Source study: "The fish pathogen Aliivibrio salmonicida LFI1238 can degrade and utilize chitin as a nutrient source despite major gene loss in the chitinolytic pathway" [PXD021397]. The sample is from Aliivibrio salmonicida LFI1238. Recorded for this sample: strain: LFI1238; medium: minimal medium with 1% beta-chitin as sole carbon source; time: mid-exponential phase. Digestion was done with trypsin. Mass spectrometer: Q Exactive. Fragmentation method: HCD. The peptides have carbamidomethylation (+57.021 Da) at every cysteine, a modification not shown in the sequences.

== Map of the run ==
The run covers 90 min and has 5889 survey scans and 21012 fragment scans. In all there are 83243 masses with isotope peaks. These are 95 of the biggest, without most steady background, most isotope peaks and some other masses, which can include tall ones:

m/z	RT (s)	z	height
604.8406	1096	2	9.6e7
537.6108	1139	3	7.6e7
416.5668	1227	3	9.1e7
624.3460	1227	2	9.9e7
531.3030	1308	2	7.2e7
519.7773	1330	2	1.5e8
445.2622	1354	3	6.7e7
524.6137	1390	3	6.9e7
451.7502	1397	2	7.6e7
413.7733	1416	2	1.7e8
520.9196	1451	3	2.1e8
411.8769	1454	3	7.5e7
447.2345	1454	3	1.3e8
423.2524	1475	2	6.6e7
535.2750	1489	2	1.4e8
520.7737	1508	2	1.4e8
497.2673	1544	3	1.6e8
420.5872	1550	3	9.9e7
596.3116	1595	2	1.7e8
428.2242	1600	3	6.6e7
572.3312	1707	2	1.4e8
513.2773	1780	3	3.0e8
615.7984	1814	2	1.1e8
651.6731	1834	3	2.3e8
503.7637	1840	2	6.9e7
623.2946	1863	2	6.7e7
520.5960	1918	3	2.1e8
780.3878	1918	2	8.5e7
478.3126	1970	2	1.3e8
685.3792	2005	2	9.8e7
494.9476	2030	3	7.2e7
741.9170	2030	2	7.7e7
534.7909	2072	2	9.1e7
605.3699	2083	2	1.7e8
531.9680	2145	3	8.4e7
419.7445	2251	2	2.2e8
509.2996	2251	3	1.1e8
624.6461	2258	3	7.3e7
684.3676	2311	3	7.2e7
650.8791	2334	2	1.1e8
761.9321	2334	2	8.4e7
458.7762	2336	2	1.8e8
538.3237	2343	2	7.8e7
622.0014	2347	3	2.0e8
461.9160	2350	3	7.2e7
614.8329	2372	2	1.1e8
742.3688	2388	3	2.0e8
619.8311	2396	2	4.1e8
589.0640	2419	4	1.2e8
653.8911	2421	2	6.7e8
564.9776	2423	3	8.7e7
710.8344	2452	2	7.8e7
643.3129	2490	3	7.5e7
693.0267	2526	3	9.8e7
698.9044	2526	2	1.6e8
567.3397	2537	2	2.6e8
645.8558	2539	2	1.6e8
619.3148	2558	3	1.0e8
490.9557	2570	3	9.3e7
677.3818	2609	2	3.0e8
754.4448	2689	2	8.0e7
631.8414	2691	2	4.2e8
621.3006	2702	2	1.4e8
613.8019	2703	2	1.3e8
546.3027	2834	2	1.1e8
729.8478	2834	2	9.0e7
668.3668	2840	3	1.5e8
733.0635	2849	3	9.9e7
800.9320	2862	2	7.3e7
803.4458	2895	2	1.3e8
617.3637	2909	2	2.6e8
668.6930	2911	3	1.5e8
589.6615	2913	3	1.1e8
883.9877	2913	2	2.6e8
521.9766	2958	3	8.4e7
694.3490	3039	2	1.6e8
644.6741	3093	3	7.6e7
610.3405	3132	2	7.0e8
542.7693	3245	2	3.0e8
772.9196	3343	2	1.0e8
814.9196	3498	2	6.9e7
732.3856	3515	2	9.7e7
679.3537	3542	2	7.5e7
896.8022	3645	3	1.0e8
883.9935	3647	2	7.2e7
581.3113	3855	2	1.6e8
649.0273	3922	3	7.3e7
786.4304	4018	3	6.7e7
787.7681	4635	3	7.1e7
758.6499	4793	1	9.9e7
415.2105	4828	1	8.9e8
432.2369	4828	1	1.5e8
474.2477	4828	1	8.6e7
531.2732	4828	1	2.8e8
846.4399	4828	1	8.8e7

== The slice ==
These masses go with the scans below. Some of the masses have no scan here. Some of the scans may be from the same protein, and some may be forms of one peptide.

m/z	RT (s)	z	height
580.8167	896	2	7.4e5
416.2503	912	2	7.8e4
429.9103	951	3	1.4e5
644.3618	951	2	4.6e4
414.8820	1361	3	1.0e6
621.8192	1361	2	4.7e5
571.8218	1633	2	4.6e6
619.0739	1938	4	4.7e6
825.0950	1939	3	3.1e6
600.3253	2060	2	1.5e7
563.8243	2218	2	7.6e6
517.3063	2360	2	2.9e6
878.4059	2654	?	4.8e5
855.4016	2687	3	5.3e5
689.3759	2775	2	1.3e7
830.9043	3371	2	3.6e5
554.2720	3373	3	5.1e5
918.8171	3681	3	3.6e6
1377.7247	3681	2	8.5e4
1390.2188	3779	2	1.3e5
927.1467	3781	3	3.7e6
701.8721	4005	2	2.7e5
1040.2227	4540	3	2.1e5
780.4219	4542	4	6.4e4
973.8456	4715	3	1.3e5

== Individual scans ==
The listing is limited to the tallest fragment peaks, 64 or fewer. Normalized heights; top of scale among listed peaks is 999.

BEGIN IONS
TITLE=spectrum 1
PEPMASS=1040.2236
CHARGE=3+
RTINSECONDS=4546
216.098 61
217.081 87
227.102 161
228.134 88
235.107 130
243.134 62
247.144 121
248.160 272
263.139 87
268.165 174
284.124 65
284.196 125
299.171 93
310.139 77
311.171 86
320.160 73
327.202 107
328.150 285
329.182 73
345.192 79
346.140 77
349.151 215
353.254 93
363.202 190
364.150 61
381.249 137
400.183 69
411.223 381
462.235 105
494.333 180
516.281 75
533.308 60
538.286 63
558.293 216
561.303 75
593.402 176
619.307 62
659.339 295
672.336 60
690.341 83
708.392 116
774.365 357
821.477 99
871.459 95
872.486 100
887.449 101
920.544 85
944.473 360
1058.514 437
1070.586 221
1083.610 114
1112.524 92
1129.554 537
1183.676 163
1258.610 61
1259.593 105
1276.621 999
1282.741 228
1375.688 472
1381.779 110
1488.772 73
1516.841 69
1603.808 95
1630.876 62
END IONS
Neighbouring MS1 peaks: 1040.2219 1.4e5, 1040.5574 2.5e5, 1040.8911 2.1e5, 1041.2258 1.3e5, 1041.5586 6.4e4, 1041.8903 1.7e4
Fragment matches: {"y11": 1276.621, "y10": 1129.554, "y12": 1375.688, "y9": 1058.514, "y3": 411.223, "y8": 944.473, "y6": 774.365, "y5": 659.339, "PET internal": 328.150, "y2": 248.160, "b12": 1282.741, "b10": 1070.586, "y4": 558.293, "YAN internal": 349.151, "b3": 363.202, "PIGLL internal": 494.333, "PIGLLV internal": 593.402, "PIG internal": 268.165, "b11": 1183.676, "PE internal": 227.102, "PIGL internal": 381.249, "YA internal": 235.107, "IGL internal": 284.196, "VF internal": 247.144, "NLV internal": 327.202, "y11-NH3": 1259.593, "YANL internal": 462.235, "y7": 887.449, "b16++": 872.486, "ANL internal": 299.171, "y10-NH3": 1112.524, "NL internal": 228.134, "DT internal": 217.081, "VY internal": 263.139, "b6": 690.341, "b3-H2O": 345.192, "PET-H2O internal": 310.139, "DTF-H2O internal": 346.140, "y13": 1488.772, "b14": 1516.841, "NGID internal": 400.183, "PETPI internal": 538.286, "b15": 1630.876, "y11-H2O": 1258.610, "DTF internal": 364.150, "b6-H2O": 672.336}
Possible peptides:
1) AKYPETPIGLLVYANLVFANGIDTFYTK: firm
From: Tryptophan synthase alpha chain (trpA, B6EJA2)

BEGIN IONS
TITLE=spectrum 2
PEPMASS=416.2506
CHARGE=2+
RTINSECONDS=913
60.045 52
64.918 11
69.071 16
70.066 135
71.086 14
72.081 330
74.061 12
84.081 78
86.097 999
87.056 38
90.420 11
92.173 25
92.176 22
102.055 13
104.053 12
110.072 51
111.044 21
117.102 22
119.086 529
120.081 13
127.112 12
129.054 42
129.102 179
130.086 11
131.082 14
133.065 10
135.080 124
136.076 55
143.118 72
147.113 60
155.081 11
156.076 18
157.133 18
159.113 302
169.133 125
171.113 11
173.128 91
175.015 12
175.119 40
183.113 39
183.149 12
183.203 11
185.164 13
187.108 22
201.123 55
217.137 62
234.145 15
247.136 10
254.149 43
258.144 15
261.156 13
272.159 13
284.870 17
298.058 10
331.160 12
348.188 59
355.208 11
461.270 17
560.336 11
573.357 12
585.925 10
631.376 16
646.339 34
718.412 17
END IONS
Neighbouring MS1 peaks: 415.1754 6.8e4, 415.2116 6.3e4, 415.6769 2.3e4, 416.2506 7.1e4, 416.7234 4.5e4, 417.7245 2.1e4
Fragment matches: {"L/I immonium": 86.097, "V immonium": 72.081, "y1-H2O": 129.102, "a2": 173.128, "K-NH3 immonium": 84.081, "AV-CO internal": 143.118, "y1": 147.113, "y3": 348.188, "b2": 201.123, "S immonium": 60.045, "b3-H2O": 254.149, "b2-H2O": 183.113, "N immonium": 87.056, "y4": 461.270, "y7": 718.412, "y6": 631.376, "SAV internal": 258.144, "b3": 272.159, "y2": 261.156, "y3-NH3": 331.160, "AV internal": 171.113, "y5": 560.336, "y1-NH3": 130.086}
Possible peptides:
1) ISAVISNK: firm
From: Phosphoribosylglycinamide formyltransferase (purN, B6EJU4)

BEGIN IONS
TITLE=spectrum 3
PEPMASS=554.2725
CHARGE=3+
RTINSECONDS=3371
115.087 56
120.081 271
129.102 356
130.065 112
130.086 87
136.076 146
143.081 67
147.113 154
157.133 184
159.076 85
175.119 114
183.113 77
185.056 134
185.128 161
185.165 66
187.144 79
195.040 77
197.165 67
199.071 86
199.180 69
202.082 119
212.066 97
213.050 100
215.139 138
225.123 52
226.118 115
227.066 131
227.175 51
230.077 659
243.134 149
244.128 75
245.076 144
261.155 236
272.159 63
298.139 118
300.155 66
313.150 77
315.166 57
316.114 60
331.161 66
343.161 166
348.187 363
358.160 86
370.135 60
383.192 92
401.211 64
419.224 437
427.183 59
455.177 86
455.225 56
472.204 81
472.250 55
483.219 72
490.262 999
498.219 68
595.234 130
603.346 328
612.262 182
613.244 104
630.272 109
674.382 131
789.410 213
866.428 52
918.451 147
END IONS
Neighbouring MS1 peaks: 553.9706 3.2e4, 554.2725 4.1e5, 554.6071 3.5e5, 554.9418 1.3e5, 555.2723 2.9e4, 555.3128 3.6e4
Fragment matches: {"y5": 490.262, "b2": 230.077, "y4": 419.224, "y3": 348.187, "y1-H2O": 129.102, "y6": 603.346, "y2": 261.155, "y8": 789.410, "AI-CO internal": 157.133, "b6-H2O": 612.262, "b3": 343.161, "AI internal": 185.128, "y1": 147.113, "LE internal": 243.134, "y9": 918.451, "ED internal": 245.076, "LE-CO internal": 215.139, "ED-H2O internal": 227.066, "y7": 674.382, "a2": 202.082, "b6": 630.272, "b6-NH3": 613.244, "b2-NH3": 213.050, "b2-H2O": 212.066, "y1-NH3": 130.086, "IED internal": 358.160, "b4-NH3": 455.177, "SA internal": 159.076, "b4": 472.204, "y2-NH3": 244.128, "AA internal": 143.081, "y3-NH3": 331.161, "DAI internal": 300.155, "y4-H2O": 401.211, "SAI internal": 272.159, "EDA internal": 316.114, "a3": 315.166, "AA-CO internal": 115.087, "y5-H2O": 472.250, "LE-H2O internal": 225.123}
Possible peptides:
1) DNLESAIEDAIAASNK: firm
From: Formate-dependent phosphoribosylglycinamide formyltransferase (purT, B6EMI5)

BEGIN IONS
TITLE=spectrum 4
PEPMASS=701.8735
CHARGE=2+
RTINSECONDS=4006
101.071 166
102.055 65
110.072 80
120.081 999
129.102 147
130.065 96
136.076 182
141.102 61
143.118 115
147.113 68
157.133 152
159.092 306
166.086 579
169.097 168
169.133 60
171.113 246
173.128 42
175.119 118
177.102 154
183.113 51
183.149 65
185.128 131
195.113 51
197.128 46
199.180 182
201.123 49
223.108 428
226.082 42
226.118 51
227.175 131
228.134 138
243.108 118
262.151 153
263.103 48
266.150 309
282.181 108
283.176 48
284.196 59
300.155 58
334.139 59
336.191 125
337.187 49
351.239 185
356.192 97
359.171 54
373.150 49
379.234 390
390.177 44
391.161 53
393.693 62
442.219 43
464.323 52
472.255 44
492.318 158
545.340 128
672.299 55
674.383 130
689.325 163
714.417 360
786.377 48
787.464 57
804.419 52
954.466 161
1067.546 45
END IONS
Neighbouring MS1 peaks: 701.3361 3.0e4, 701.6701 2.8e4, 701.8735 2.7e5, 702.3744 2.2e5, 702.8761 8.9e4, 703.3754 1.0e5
Fragment matches: {"F immonium": 120.081, "y1": 166.086, "y2": 223.108, "PPAI internal": 379.234, "y7": 714.417, "APP internal": 266.150, "Q immonium": 101.071, "b6": 689.325, "b9": 954.466, "PPAIL internal": 492.318, "b2": 228.134, "y3": 336.191, "PAI internal": 282.181, "b3": 356.192, "FDA internal": 334.139, "ILG internal": 284.196, "b6-NH3": 672.299, "QFD internal": 391.161, "APPA internal": 337.187, "b7": 786.377, "b10": 1067.546, "NQF internal": 390.177}
Possible peptides:
1) LNQFDAPPAILGF: firm
From: Tryptophan synthase alpha chain (trpA, B6EJA2)

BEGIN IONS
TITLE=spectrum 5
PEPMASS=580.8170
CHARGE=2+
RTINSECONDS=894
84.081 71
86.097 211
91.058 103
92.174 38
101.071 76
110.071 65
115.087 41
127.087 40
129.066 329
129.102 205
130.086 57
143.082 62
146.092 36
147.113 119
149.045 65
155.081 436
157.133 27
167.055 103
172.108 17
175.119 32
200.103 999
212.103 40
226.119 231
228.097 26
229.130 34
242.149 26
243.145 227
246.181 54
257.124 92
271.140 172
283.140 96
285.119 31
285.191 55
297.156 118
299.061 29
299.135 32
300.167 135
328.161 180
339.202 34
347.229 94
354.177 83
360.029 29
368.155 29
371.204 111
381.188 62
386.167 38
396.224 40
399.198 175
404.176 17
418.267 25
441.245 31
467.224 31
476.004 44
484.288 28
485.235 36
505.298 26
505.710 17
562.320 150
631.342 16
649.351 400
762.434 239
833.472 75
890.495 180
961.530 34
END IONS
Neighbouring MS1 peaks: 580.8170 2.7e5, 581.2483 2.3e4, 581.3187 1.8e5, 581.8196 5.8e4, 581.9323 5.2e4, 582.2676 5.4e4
Fragment matches: {"b3": 200.103, "y7": 649.351, "b2": 129.066, "y8": 762.434, "a4": 243.145, "L/I immonium": 86.097, "y1-H2O": 129.102, "b5": 328.161, "y10": 890.495, "b6": 399.198, "b4": 271.140, "y6": 562.320, "a5": 300.167, "y1": 147.113, "a6": 371.204, "y3": 347.229, "GAAG internal": 257.124, "a2": 101.071, "y9": 833.472, "K-NH3 immonium": 84.081, "AA internal": 143.082, "b6-H2O": 381.188, "y1-NH3": 130.086, "y2": 246.181, "AA-CO internal": 115.087, "y11": 961.530, "y5": 505.298, "GAI internal": 242.149, "y4": 418.267, "a3": 172.108, "y7-H2O": 631.342}
Possible peptides:
1) AGAAGAISGSATVK: firm
From: Tryptophan synthase alpha chain (trpA, B6EJA2)

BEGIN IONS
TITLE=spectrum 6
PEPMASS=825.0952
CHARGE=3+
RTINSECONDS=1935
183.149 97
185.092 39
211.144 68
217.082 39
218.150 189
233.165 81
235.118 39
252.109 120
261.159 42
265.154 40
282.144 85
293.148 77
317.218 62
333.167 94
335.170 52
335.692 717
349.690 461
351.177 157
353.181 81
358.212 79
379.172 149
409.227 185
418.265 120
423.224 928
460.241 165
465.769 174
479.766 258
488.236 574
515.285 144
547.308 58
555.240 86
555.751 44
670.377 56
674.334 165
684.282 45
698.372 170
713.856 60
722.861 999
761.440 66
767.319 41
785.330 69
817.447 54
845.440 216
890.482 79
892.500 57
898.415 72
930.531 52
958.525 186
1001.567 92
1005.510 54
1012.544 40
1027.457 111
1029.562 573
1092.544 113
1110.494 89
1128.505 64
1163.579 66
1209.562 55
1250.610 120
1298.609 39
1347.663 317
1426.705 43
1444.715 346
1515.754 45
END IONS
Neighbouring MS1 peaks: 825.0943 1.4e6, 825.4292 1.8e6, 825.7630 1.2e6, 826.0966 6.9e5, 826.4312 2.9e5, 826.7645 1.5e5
Fragment matches: {"y14++": 722.861, "b7++": 423.224, "b4": 488.236, "b9": 1029.562, "b6++": 349.690, "y14": 1444.715, "y13": 1347.663, "b8++": 479.766, "b7": 845.440, "y2": 218.150, "b8": 958.525, "b6": 698.372, "a4": 460.241, "y13++": 674.334, "b3": 351.177, "b9++": 515.285, "b2": 252.109, "y12": 1250.610, "y4": 418.265, "y10": 1092.544, "PI-CO internal": 183.149, "b3-H2O": 333.167, "a9": 1001.567, "PPSASD internal": 555.240, "PPS internal": 282.144, "IF-CO internal": 233.165, "APPS internal": 353.181, "y8": 890.482, "PIF internal": 358.212, "b5++": 293.148, "PI internal": 211.144, "y7": 761.440, "y11": 1163.579, "y3": 317.218, "y14-H2O++": 713.856, "y5": 547.308, "a6": 670.377, "a7": 817.447, "y9": 1005.510, "a8": 930.531, "y15": 1515.754, "y14-H2O": 1426.705, "IF internal": 261.159, "b9-NH3": 1012.544, "y5-H2O++": 265.154, "HP internal": 235.118, "PS internal": 185.092}
Possible peptides:
1) HNVHPIFIAPPSASDETLETVAK: firm
From: Tryptophan synthase alpha chain (trpA, B6EJA2)

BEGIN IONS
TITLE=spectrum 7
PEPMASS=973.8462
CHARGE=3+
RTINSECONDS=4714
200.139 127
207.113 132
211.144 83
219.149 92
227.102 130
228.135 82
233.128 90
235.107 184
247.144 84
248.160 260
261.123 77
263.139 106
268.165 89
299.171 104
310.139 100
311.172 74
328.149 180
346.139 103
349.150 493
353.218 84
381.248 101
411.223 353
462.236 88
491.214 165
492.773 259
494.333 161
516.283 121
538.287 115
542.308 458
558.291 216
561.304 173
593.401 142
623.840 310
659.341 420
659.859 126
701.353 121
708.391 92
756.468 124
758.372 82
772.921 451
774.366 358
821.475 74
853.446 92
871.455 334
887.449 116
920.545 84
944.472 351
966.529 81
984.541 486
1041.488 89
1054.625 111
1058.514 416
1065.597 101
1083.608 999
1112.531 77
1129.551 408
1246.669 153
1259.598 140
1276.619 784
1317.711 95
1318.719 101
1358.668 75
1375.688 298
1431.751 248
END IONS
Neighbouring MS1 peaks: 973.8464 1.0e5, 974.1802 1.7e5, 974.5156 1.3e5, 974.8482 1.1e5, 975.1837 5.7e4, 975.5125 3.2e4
Compared with scan 1, this peptide measures about 199.13 Da lighter. The peaks in common include scan 1's y5, y6, y7, y8, y9, y10, y11 and y12. Moved by the same mass: scan 1's b6 to 491.214 (b4 here), b10 to 871.455 (b8 here), b11 to 984.541 (b9 here), b12 to 1083.608 (b10 here), b14 to 1317.711 (b12 here).
Fragment matches: {"b10": 1083.608, "y11": 1276.619, "YAN internal": 349.150, "b9": 984.541, "y5": 659.341, "y9": 1058.514, "y10": 1129.551, "y6": 774.366, "y3": 411.223, "y8": 944.472, "b8": 871.455, "y12": 1375.688, "y2": 248.160, "b13": 1431.751, "y4": 558.291, "YA internal": 235.107, "PET internal": 328.149, "b4": 491.214, "PIGLL internal": 494.333, "b11": 1246.669, "PIGLLV internal": 593.401, "y11-NH3": 1259.598, "YA-CO internal": 207.113, "PE internal": 227.102, "NL-CO internal": 200.139, "b6": 701.353, "y7": 887.449, "PETPI internal": 538.287, "VY internal": 263.139, "ANL internal": 299.171, "b10-H2O": 1065.597, "PIGL internal": 381.248, "b12 isotope": 1318.719, "PET-H2O internal": 310.139, "b12": 1317.711, "b8-H2O": 853.446, "VF-CO internal": 219.149, "a2": 233.128, "y9-NH3": 1041.488, "PIG internal": 268.165, "YANL internal": 462.236, "VF internal": 247.144, "PI internal": 211.144, "b7": 758.372, "NL internal": 228.135, "b9-H2O": 966.529, "b2": 261.123, "y10-NH3": 1112.531, "y12-NH3": 1358.668}
Possible peptides:
1) YPETPIGLLVYANLVFANGIDTFYTK: firm
From: Tryptophan synthase alpha chain (trpA, B6EJA2)

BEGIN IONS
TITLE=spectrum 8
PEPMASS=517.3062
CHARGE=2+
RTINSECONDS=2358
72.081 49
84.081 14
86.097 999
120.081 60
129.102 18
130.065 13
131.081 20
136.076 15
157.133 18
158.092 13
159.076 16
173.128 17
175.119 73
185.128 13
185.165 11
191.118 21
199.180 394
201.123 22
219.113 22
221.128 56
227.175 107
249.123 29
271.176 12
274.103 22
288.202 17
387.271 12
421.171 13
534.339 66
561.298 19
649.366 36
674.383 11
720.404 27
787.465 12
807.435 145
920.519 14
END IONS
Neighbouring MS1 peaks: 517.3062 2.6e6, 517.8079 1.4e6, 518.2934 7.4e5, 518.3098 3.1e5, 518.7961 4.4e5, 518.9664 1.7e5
Fragment matches: {"L/I immonium": 86.097, "a2": 199.180, "y7": 807.435, "b2": 227.175, "y1": 175.119, "y4": 534.339, "F immonium": 120.081, "V immonium": 72.081, "y5": 649.366, "y6": 720.404, "LS internal": 201.123, "SAD internal": 274.103, "SA-CO internal": 131.081, "y2": 288.202, "LS-CO internal": 173.128, "SA internal": 159.076, "y8": 920.519, "SADF internal": 421.171, "y1-NH3": 158.092, "y3": 387.271, "y2-NH3": 271.176}
Possible peptides:
1) ILSADFVLR: firm
From: Phosphoribosylglycinamide formyltransferase (purN, B6EJU4)

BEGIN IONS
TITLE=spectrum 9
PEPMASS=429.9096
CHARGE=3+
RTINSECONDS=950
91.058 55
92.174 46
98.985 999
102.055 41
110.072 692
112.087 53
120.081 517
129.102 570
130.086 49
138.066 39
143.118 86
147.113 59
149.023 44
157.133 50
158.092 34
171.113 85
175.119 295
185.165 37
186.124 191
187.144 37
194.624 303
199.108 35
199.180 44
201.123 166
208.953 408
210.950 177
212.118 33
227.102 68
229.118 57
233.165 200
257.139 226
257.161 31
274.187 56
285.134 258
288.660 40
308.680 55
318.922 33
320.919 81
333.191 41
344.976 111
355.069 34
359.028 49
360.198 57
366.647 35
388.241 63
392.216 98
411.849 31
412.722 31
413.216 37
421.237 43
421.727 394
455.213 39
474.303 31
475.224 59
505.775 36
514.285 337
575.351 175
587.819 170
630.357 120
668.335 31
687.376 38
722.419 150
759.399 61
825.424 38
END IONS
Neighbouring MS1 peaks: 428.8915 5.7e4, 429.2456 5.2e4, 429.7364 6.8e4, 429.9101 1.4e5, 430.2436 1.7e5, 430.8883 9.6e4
Fragment matches: {"F immonium": 120.081, "y7++": 421.727, "y9++": 514.285, "y3++": 194.624, "y1": 175.119, "a2": 233.165, "y10++": 587.819, "y10+++": 392.216, "y3": 388.241, "y5++": 308.680, "R-NH3 immonium": 112.087, "FGK internal": 333.191, "E immonium": 102.055, "PEID internal": 455.213, "y7-NH3": 825.424, "y7-NH3++": 413.216, "y9-NH3++": 505.775, "y1-NH3": 158.092, "y7-H2O++": 412.722, "PEIDGR internal": 668.335}
Possible peptides:
1) LFGKPEIDGRR: firm
From: Formate-dependent phosphoribosylglycinamide formyltransferase (purT, B6EMI5)

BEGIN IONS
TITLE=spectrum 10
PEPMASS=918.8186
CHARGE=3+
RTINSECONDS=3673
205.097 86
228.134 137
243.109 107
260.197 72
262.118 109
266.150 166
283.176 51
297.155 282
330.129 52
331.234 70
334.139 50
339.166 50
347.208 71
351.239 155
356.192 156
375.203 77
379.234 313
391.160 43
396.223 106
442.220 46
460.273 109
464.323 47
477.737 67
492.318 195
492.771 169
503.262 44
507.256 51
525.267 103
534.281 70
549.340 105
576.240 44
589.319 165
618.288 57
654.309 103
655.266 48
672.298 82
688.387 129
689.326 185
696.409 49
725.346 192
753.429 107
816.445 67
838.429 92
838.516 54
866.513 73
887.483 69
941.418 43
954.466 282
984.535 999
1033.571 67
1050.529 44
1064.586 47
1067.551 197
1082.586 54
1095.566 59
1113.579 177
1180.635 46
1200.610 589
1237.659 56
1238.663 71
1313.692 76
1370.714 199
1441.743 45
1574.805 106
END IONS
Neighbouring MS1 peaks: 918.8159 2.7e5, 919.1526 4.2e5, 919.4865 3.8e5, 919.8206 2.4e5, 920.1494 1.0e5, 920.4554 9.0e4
Compared with scan 4, the neutral mass is about 1351.70 Da heavier. Recurring here: scan 4's b2, b3, b6, b9 and b10. Shifted by that mass: that scan's y2 to 1574.805 (y15 here).
Fragment matches: {"y9": 984.535, "y11": 1200.610, "PPAI internal": 379.234, "PAQ internal": 297.155, "b9": 954.466, "y13": 1370.714, "b10": 1067.551, "PPAIL internal": 492.318, "b6": 689.326, "y10": 1113.579, "y9++": 492.771, "APP internal": 266.150, "y5": 589.319, "b3": 356.192, "b2": 228.134, "y6": 688.387, "GFG internal": 262.118, "y4": 460.273, "NQ internal": 243.109, "PAQV internal": 396.223, "y15": 1574.805, "PPAILG internal": 549.340, "PAQVEE internal": 654.309, "PAQVE internal": 525.267, "GF internal": 205.097, "b6-NH3": 672.298, "LGFG internal": 375.203, "y12": 1313.692, "y2": 260.197, "b12 isotope": 1238.663, "y3": 331.234, "y8": 887.483, "y7": 816.445, "y10-H2O": 1095.566, "b5": 618.288, "b12": 1237.659, "EEA internal": 330.129, "b3-NH3": 339.166, "FDA internal": 334.139, "b11": 1180.635, "b14": 1441.743, "b4": 503.262, "b10-NH3": 1050.529, "QFD internal": 391.160}
Possible peptides:
1) LNQFDAPPAILGFGISEPAQVEEAIK: firm
From: Tryptophan synthase alpha chain (trpA, B6EJA2)

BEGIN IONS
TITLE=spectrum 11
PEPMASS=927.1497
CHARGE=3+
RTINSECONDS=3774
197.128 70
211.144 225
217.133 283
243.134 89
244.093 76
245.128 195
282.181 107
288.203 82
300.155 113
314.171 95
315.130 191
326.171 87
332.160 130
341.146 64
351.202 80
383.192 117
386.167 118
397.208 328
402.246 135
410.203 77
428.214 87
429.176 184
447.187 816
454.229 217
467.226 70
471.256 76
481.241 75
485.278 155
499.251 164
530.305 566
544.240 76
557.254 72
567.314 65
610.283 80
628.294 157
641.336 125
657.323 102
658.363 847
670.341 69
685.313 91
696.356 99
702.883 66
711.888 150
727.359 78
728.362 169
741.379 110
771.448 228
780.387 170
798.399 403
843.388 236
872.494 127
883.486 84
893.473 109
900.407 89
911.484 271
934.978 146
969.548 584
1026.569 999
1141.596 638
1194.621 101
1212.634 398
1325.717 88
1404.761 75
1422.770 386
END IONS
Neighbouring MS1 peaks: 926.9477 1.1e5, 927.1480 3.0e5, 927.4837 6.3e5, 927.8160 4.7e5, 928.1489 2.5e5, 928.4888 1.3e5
Fragment matches: {"y10": 1026.569, "y6": 658.363, "PFSD internal": 447.187, "y11": 1141.596, "y9": 969.548, "y5": 530.305, "b9": 798.399, "y12": 1212.634, "y14": 1422.770, "DPLA internal": 397.208, "PF-CO internal": 217.133, "b10": 911.484, "y7": 771.448, "IP internal": 211.144, "PLADG internal": 454.229, "PF internal": 245.128, "b4": 315.130, "b9-H2O": 780.387, "b6": 499.251, "b7": 628.294, "y9++": 485.278, "y14++": 711.888, "y18++": 934.978, "y3": 402.246, "PFS internal": 332.160, "y8": 872.494, "y6-NH3": 641.336, "b5": 386.167, "DAL internal": 300.155, "b8": 741.379, "b10-H2O": 893.473, "PLA internal": 282.181, "PFSDPL internal": 657.323, "y12-H2O": 1194.621, "ALE internal": 314.171, "LE internal": 243.134, "y13": 1325.717, "DPL internal": 326.171, "a10": 883.486, "y2": 288.203, "b7-H2O": 610.283, "PFSDP internal": 544.240, "a6": 471.256, "GAD internal": 244.093, "b6-H2O": 481.241, "y14-H2O": 1404.761, "y14-H2O++": 702.883, "ADGP internal": 341.146}
Possible peptides:
1) AGADALELGIPFSDPLADGPTIQGANIR: firm
From: Tryptophan synthase alpha chain (trpA, B6EJA2)

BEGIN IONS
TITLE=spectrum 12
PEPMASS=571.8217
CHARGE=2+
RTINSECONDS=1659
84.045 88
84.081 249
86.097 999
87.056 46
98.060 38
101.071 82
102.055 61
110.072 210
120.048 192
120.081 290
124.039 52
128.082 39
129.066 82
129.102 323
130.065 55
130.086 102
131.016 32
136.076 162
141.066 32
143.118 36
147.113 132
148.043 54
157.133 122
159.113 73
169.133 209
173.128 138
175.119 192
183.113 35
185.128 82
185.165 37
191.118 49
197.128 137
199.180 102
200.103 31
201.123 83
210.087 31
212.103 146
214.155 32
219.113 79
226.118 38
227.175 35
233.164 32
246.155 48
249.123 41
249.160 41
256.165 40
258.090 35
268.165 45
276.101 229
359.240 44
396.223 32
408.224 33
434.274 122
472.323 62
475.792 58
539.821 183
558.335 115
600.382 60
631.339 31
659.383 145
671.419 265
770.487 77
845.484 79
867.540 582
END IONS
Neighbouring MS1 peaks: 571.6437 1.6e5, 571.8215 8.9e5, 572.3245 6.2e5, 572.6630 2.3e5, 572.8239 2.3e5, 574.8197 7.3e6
Fragment matches: {"L/I immonium": 86.097, "y8": 867.540, "y6": 671.419, "b3": 276.101, "y1": 175.119, "precursor-CH4SO++": 539.821, "b3-CH4SO": 212.103, "y8++": 434.274, "Q-NH3 immonium": 84.045, "a2": 101.071, "b2": 129.066, "y7": 770.487, "y4": 472.323, "y5": 600.382, "y2": 246.155, "PVA internal": 268.165, "y3": 359.240, "b3-H2O": 258.090, "b5-CH4SO": 408.224, "PVAQ internal": 396.223}
Possible peptides:
1) AGM(ox)PVAQLLAR: firm
From: Tryptophan synthase alpha chain (trpA, B6EJA2)

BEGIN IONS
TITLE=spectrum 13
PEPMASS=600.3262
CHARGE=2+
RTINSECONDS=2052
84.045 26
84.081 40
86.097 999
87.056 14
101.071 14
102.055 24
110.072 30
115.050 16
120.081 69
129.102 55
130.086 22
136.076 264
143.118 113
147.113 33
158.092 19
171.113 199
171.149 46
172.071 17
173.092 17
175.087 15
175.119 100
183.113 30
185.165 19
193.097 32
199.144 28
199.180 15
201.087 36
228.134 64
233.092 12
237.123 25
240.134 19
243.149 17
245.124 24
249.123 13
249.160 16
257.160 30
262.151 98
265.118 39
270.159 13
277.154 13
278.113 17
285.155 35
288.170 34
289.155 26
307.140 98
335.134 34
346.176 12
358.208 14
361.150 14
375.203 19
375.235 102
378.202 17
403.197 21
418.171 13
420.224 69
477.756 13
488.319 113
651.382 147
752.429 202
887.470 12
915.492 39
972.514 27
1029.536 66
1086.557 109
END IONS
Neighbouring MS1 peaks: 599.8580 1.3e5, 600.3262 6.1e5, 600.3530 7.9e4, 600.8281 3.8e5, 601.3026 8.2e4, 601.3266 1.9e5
Fragment matches: {"L/I immonium": 86.097, "Y immonium": 136.076, "y6": 752.429, "b2": 171.113, "y5": 651.382, "y4": 488.319, "a2": 143.118, "y10": 1086.557, "y3": 375.235, "y1": 175.119, "y2": 262.151, "y9": 1029.536, "b3": 228.134, "y7": 915.492, "YT internal": 265.118, "b4": 285.155, "GGGY internal": 335.134, "a4": 257.160, "y8": 972.514, "YT-CO internal": 237.123, "y2-NH3": 245.124, "y1-NH3": 158.092, "TYL internal": 378.202, "GGG internal": 172.071, "GGY internal": 278.113, "YL-CO internal": 249.160, "GG internal": 115.050, "y3-NH3": 358.208, "GG-CO internal": 87.056, "YL internal": 277.154, "y8-H2O++": 477.756}
Possible peptides:
1) LGGGYTYLLSR: firm
From: Tryptophan synthase alpha chain (trpA, B6EJA2)

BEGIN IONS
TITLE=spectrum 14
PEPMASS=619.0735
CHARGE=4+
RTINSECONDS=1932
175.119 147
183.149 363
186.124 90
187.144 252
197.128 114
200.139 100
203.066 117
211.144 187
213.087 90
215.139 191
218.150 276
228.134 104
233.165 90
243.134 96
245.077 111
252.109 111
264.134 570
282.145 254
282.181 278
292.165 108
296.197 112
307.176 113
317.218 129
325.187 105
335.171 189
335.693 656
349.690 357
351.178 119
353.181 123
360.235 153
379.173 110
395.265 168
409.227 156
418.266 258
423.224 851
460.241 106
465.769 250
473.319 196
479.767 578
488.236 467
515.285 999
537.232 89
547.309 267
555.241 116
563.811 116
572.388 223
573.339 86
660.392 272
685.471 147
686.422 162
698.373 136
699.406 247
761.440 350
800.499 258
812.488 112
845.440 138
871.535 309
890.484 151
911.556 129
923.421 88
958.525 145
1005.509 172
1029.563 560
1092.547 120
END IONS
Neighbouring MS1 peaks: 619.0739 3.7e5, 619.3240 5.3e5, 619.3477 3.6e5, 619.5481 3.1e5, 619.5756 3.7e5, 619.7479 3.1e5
The same neutral mass as scan 6, in a different charge state and at about the same time. Recurring here: that scan's y2, y3, y4, y5, y7, y8, y9 and y10.
Fragment matches: {"b9++": 515.285, "b7++": 423.224, "b8++": 479.767, "PPS-H2O internal": 264.134, "b9": 1029.563, "b4": 488.236, "PI-CO internal": 183.149, "b6++": 349.690, "y7": 761.440, "IAP internal": 282.181, "y2": 218.150, "y6": 660.392, "y5": 547.309, "y4": 418.266, "PPS internal": 282.145, "TL-CO internal": 187.144, "TL internal": 215.139, "PI internal": 211.144, "y9": 1005.509, "y8": 890.484, "b8": 958.525, "b7": 845.440, "b6": 698.373, "y3": 317.218, "APPS internal": 353.181, "y10": 1092.547, "b3": 351.178, "SD internal": 203.066, "PPSASD internal": 555.241, "b10++": 563.811, "TL-H2O internal": 197.128, "DE internal": 245.077, "b2": 252.109, "a4": 460.241, "y2-H2O": 200.139, "LE internal": 243.134}
Possible peptides:
1) HNVHPIFIAPPSASDETLETVAK: firm
From: Tryptophan synthase alpha chain (trpA, B6EJA2)

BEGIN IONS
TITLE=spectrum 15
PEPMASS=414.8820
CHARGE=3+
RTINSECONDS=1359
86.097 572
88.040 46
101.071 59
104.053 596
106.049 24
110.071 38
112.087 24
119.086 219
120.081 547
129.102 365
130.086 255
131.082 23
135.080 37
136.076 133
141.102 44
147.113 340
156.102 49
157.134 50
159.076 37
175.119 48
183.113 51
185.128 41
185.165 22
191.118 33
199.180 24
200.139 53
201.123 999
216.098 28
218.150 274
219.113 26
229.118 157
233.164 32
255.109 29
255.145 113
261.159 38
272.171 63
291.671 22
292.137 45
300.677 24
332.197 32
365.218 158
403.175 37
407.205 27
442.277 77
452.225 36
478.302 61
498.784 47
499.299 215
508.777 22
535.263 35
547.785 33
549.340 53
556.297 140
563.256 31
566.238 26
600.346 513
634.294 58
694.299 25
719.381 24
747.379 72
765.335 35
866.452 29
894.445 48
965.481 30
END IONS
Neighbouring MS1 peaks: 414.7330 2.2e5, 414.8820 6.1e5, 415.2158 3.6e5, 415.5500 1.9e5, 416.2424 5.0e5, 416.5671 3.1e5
Fragment matches: {"y2-NH3": 201.123, "M immonium": 104.053, "L/I immonium": 86.097, "F immonium": 120.081, "y1-H2O": 129.102, "y1": 147.113, "y2": 218.150, "y1-NH3": 130.086, "y3": 365.218, "y9++": 556.297, "Y immonium": 136.076, "y4": 478.302, "Q immonium": 101.071, "y2-H2O": 200.139, "y5": 549.340, "y3++": 183.113, "AL-CO internal": 157.134, "y8++": 498.784, "D immonium": 88.040, "AL internal": 185.128, "LF internal": 261.159, "b3": 403.175, "b6": 765.335, "FA-CO internal": 191.118, "y9-NH3++": 547.785, "ALF internal": 332.197, "LF-CO internal": 233.164, "DRYQ internal": 563.256, "FA internal": 219.113, "b4": 566.238, "b5": 694.299, "R-NH3 immonium": 112.087}
Possible peptides:
1) MDRYQALFAK: firm
From: Tryptophan synthase alpha chain (trpA, B6EJA2)

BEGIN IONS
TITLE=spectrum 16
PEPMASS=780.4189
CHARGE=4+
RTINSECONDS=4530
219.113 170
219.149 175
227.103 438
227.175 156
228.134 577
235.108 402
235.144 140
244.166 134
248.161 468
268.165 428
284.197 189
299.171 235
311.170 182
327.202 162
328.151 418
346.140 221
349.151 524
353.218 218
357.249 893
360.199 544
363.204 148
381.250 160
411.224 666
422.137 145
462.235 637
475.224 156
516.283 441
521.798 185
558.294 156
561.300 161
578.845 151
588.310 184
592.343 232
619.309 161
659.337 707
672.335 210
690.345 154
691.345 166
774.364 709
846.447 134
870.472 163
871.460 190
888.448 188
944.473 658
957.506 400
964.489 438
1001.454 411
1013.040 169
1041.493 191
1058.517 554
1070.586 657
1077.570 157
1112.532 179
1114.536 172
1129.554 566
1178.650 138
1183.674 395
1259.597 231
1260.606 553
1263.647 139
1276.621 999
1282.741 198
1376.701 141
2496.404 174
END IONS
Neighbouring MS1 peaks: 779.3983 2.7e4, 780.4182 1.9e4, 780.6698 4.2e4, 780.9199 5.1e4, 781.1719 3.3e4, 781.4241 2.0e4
The same neutral mass as scan 1, in a different charge state and at about the same time. Shared peaks include scan 1's y3, y4, y5, y6, y8, y9, y10 and y11.
Fragment matches: {"y11": 1276.621, "y6": 774.364, "y5": 659.337, "y3": 411.224, "y8": 944.473, "b10": 1070.586, "YANL internal": 462.235, "NL internal": 228.134, "y10": 1129.554, "y9": 1058.517, "YAN internal": 349.151, "y2": 248.161, "PE internal": 227.103, "PIG internal": 268.165, "PET internal": 328.151, "YA internal": 235.108, "b9": 957.506, "b11": 1183.674, "ANL internal": 299.171, "b11++": 592.343, "y11-NH3": 1259.597, "b6-H2O": 672.335, "b12": 1282.741, "y9-NH3": 1041.493, "IGL internal": 284.197, "y10-NH3": 1112.532, "FA internal": 219.113, "NLV internal": 327.202, "PIGL internal": 381.250, "LL internal": 227.175, "y4": 558.294, "b6": 690.345, "b3": 363.204}
Possible peptides:
1) AKYPETPIGLLVYANLVFANGIDTFYTK: firm
From: Tryptophan synthase alpha chain (trpA, B6EJA2)

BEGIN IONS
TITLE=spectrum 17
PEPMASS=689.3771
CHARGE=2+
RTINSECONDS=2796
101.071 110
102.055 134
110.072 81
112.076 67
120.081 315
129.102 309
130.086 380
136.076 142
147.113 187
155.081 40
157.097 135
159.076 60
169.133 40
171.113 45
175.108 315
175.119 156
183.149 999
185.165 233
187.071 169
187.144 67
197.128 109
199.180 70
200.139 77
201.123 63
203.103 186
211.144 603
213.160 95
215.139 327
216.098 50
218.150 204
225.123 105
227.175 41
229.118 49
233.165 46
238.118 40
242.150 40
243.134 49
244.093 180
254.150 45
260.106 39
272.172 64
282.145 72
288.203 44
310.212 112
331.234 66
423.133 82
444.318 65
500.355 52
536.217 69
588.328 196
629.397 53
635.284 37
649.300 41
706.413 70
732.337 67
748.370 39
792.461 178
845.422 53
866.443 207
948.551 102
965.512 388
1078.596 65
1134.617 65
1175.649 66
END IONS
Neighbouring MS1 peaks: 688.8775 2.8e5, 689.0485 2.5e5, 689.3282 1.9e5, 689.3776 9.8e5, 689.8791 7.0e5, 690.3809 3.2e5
Fragment matches: {"y8": 965.512, "y1-NH3": 130.086, "a2": 175.108, "F immonium": 120.081, "y1-H2O": 129.102, "y7": 866.443, "y2": 218.150, "y10++": 588.328, "y1": 147.113, "b2": 203.103, "PIV internal": 310.212, "CFD internal": 423.133, "y2-H2O": 200.139, "b3-H2O": 282.145, "y6": 706.413, "CFDL internal": 536.217, "PIVCFD internal": 732.337, "y10": 1175.649, "y3": 331.234, "y9": 1078.596, "y4": 444.318, "y2-NH3": 201.123}
Possible peptides:
1) TTPIVCFDLIAK: firm
From: Tryptophan synthase alpha chain (trpA, B6EJA2)

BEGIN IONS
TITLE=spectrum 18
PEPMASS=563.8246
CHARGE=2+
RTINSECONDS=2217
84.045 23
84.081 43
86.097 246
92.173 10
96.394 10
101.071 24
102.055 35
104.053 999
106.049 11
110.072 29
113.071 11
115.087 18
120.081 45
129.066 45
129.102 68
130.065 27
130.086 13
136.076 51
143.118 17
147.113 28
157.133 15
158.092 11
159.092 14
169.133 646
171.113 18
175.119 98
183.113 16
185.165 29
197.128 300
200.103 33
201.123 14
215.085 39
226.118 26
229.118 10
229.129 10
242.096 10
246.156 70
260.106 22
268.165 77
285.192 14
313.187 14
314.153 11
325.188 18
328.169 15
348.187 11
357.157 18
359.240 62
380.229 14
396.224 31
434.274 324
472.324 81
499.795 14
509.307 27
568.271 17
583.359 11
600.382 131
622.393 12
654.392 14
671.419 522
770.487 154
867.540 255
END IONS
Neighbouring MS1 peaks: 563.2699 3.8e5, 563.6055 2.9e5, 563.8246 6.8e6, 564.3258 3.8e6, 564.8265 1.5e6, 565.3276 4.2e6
Compared with scan 12, the neutral mass is about 15.99 Da lighter. Shared peaks include scan 12's y2, y3, y4, y5, y6, y7, y8 and y8++. Moved by the same mass: that scan's b3 to 260.106.
Fragment matches: {"M immonium": 104.053, "PV-CO internal": 169.133, "y6": 671.419, "y8++": 434.274, "PV internal": 197.128, "y8": 867.540, "L/I immonium": 86.097, "y7": 770.487, "y5": 600.382, "y1": 175.119, "y4": 472.324, "PVA internal": 268.165, "y2": 246.156, "y3": 359.240, "b2": 129.066, "AQ internal": 200.103, "PVAQ internal": 396.224, "PVAQL internal": 509.307, "a2": 101.071, "Q-NH3 immonium": 84.045, "b3": 260.106, "b4": 357.157, "VA internal": 171.113, "VA-CO internal": 143.118, "MPV internal": 328.169, "y9++": 499.795, "y6-NH3": 654.392, "AQL internal": 313.187, "PVAQLL internal": 622.393, "y1-NH3": 158.092, "y5-NH3": 583.359, "y2-NH3": 229.129, "b3-H2O": 242.096}
Possible peptides:
1) AGMPVAQLLAR: firm
From: Tryptophan synthase alpha chain (trpA, B6EJA2)

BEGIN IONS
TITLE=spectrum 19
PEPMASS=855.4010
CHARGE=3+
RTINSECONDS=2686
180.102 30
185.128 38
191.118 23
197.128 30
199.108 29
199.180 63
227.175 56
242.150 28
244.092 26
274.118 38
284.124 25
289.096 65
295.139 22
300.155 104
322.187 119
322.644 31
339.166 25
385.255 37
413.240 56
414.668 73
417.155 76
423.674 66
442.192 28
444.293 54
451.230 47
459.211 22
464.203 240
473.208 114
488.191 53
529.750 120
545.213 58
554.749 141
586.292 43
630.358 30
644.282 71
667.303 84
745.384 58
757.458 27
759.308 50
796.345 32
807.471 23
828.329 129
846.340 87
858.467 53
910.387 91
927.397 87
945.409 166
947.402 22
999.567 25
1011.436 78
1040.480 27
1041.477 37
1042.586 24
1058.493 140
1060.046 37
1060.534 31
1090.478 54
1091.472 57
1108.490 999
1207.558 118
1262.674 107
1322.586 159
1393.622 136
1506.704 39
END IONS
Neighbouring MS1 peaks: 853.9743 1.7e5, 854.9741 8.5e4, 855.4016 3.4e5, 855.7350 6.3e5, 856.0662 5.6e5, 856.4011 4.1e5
Fragment matches: {"y9": 1108.490, "b9": 945.409, "y11": 1322.586, "y9++": 554.749, "b10": 1058.493, "y12": 1393.622, "b8-H2O": 828.329, "y2": 322.187, "y10": 1207.558, "IAD internal": 300.155, "y7": 910.387, "b8": 846.340, "b9-H2O": 927.397, "y5": 667.303, "y8": 1011.436, "b3": 417.155, "b6": 644.282, "b2": 289.096, "LI-CO internal": 199.180, "b5": 545.213, "y9-NH3": 1091.472, "LIAD internal": 413.240, "LI internal": 227.175, "y9-H2O": 1090.478, "b4": 488.191, "b7": 759.308, "y3": 451.230, "y13": 1506.704, "IA internal": 185.128, "y6": 796.345, "VP internal": 197.128, "PT internal": 199.108, "PTNE internal": 442.192, "b10-H2O": 1040.480, "NE internal": 244.092}
Possible peptides:
1) CQQAGVDSVLIADVPTNESEEFR: firm
From: Tryptophan synthase alpha chain (trpA, B6EJA2)

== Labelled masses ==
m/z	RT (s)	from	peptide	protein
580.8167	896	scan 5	AGAAGAISGSATVK	trpA
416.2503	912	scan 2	ISAVISNK	purN
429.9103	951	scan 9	LFGKPEIDGRR	purT
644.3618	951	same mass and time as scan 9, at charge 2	LFGKPEIDGRR	purT
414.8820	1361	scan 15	MDRYQALFAK	trpA
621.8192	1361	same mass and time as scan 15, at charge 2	MDRYQALFAK	trpA
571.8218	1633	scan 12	AGM(ox)PVAQLLAR	trpA
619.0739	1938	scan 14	HNVHPIFIAPPSASDETLETVAK	trpA
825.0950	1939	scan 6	HNVHPIFIAPPSASDETLETVAK	trpA
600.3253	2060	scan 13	LGGGYTYLLSR	trpA
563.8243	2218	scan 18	AGMPVAQLLAR	trpA
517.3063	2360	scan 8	ILSADFVLR	purN
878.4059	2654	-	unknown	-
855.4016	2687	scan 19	CQQAGVDSVLIADVPTNESEEFR	trpA
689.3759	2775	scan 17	TTPIVCFDLIAK	trpA
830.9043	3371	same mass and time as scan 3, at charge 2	DNLESAIEDAIAASNK	purT
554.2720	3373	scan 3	DNLESAIEDAIAASNK	purT
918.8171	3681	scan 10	LNQFDAPPAILGFGISEPAQVEEAIK	trpA
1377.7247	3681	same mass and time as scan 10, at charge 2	LNQFDAPPAILGFGISEPAQVEEAIK	trpA
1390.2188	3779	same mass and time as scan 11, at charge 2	AGADALELGIPFSDPLADGPTIQGANIR	trpA
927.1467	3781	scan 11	AGADALELGIPFSDPLADGPTIQGANIR	trpA
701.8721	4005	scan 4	LNQFDAPPAILGF	trpA
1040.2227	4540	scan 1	AKYPETPIGLLVYANLVFANGIDTFYTK	trpA
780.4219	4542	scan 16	AKYPETPIGLLVYANLVFANGIDTFYTK	trpA
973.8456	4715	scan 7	YPETPIGLLVYANLVFANGIDTFYTK	trpA

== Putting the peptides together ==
- Scans 1, 4, 5, 6, 7, 10, 11, 12, 13, 14, 15, 16, 17, 18 and 19: 12 peptides of Tryptophan synthase alpha chain (trpA, B6EJA2). These scans cover residues 1-10, 43-70, 76-87, 90-140, 146-179 and 189-239 of its 268 residues.
- Scans 2 and 8: 2 peptides of Phosphoribosylglycinamide formyltransferase (purN, B6EJU4). These scans cover residues 32-39 and 93-101 of its 214 residues.
- Scans 3 and 9: 2 peptides of Formate-dependent phosphoribosylglycinamide formyltransferase (purT, B6EMI5). These scans cover residues 351-361 and 371-386 of its 391 residues.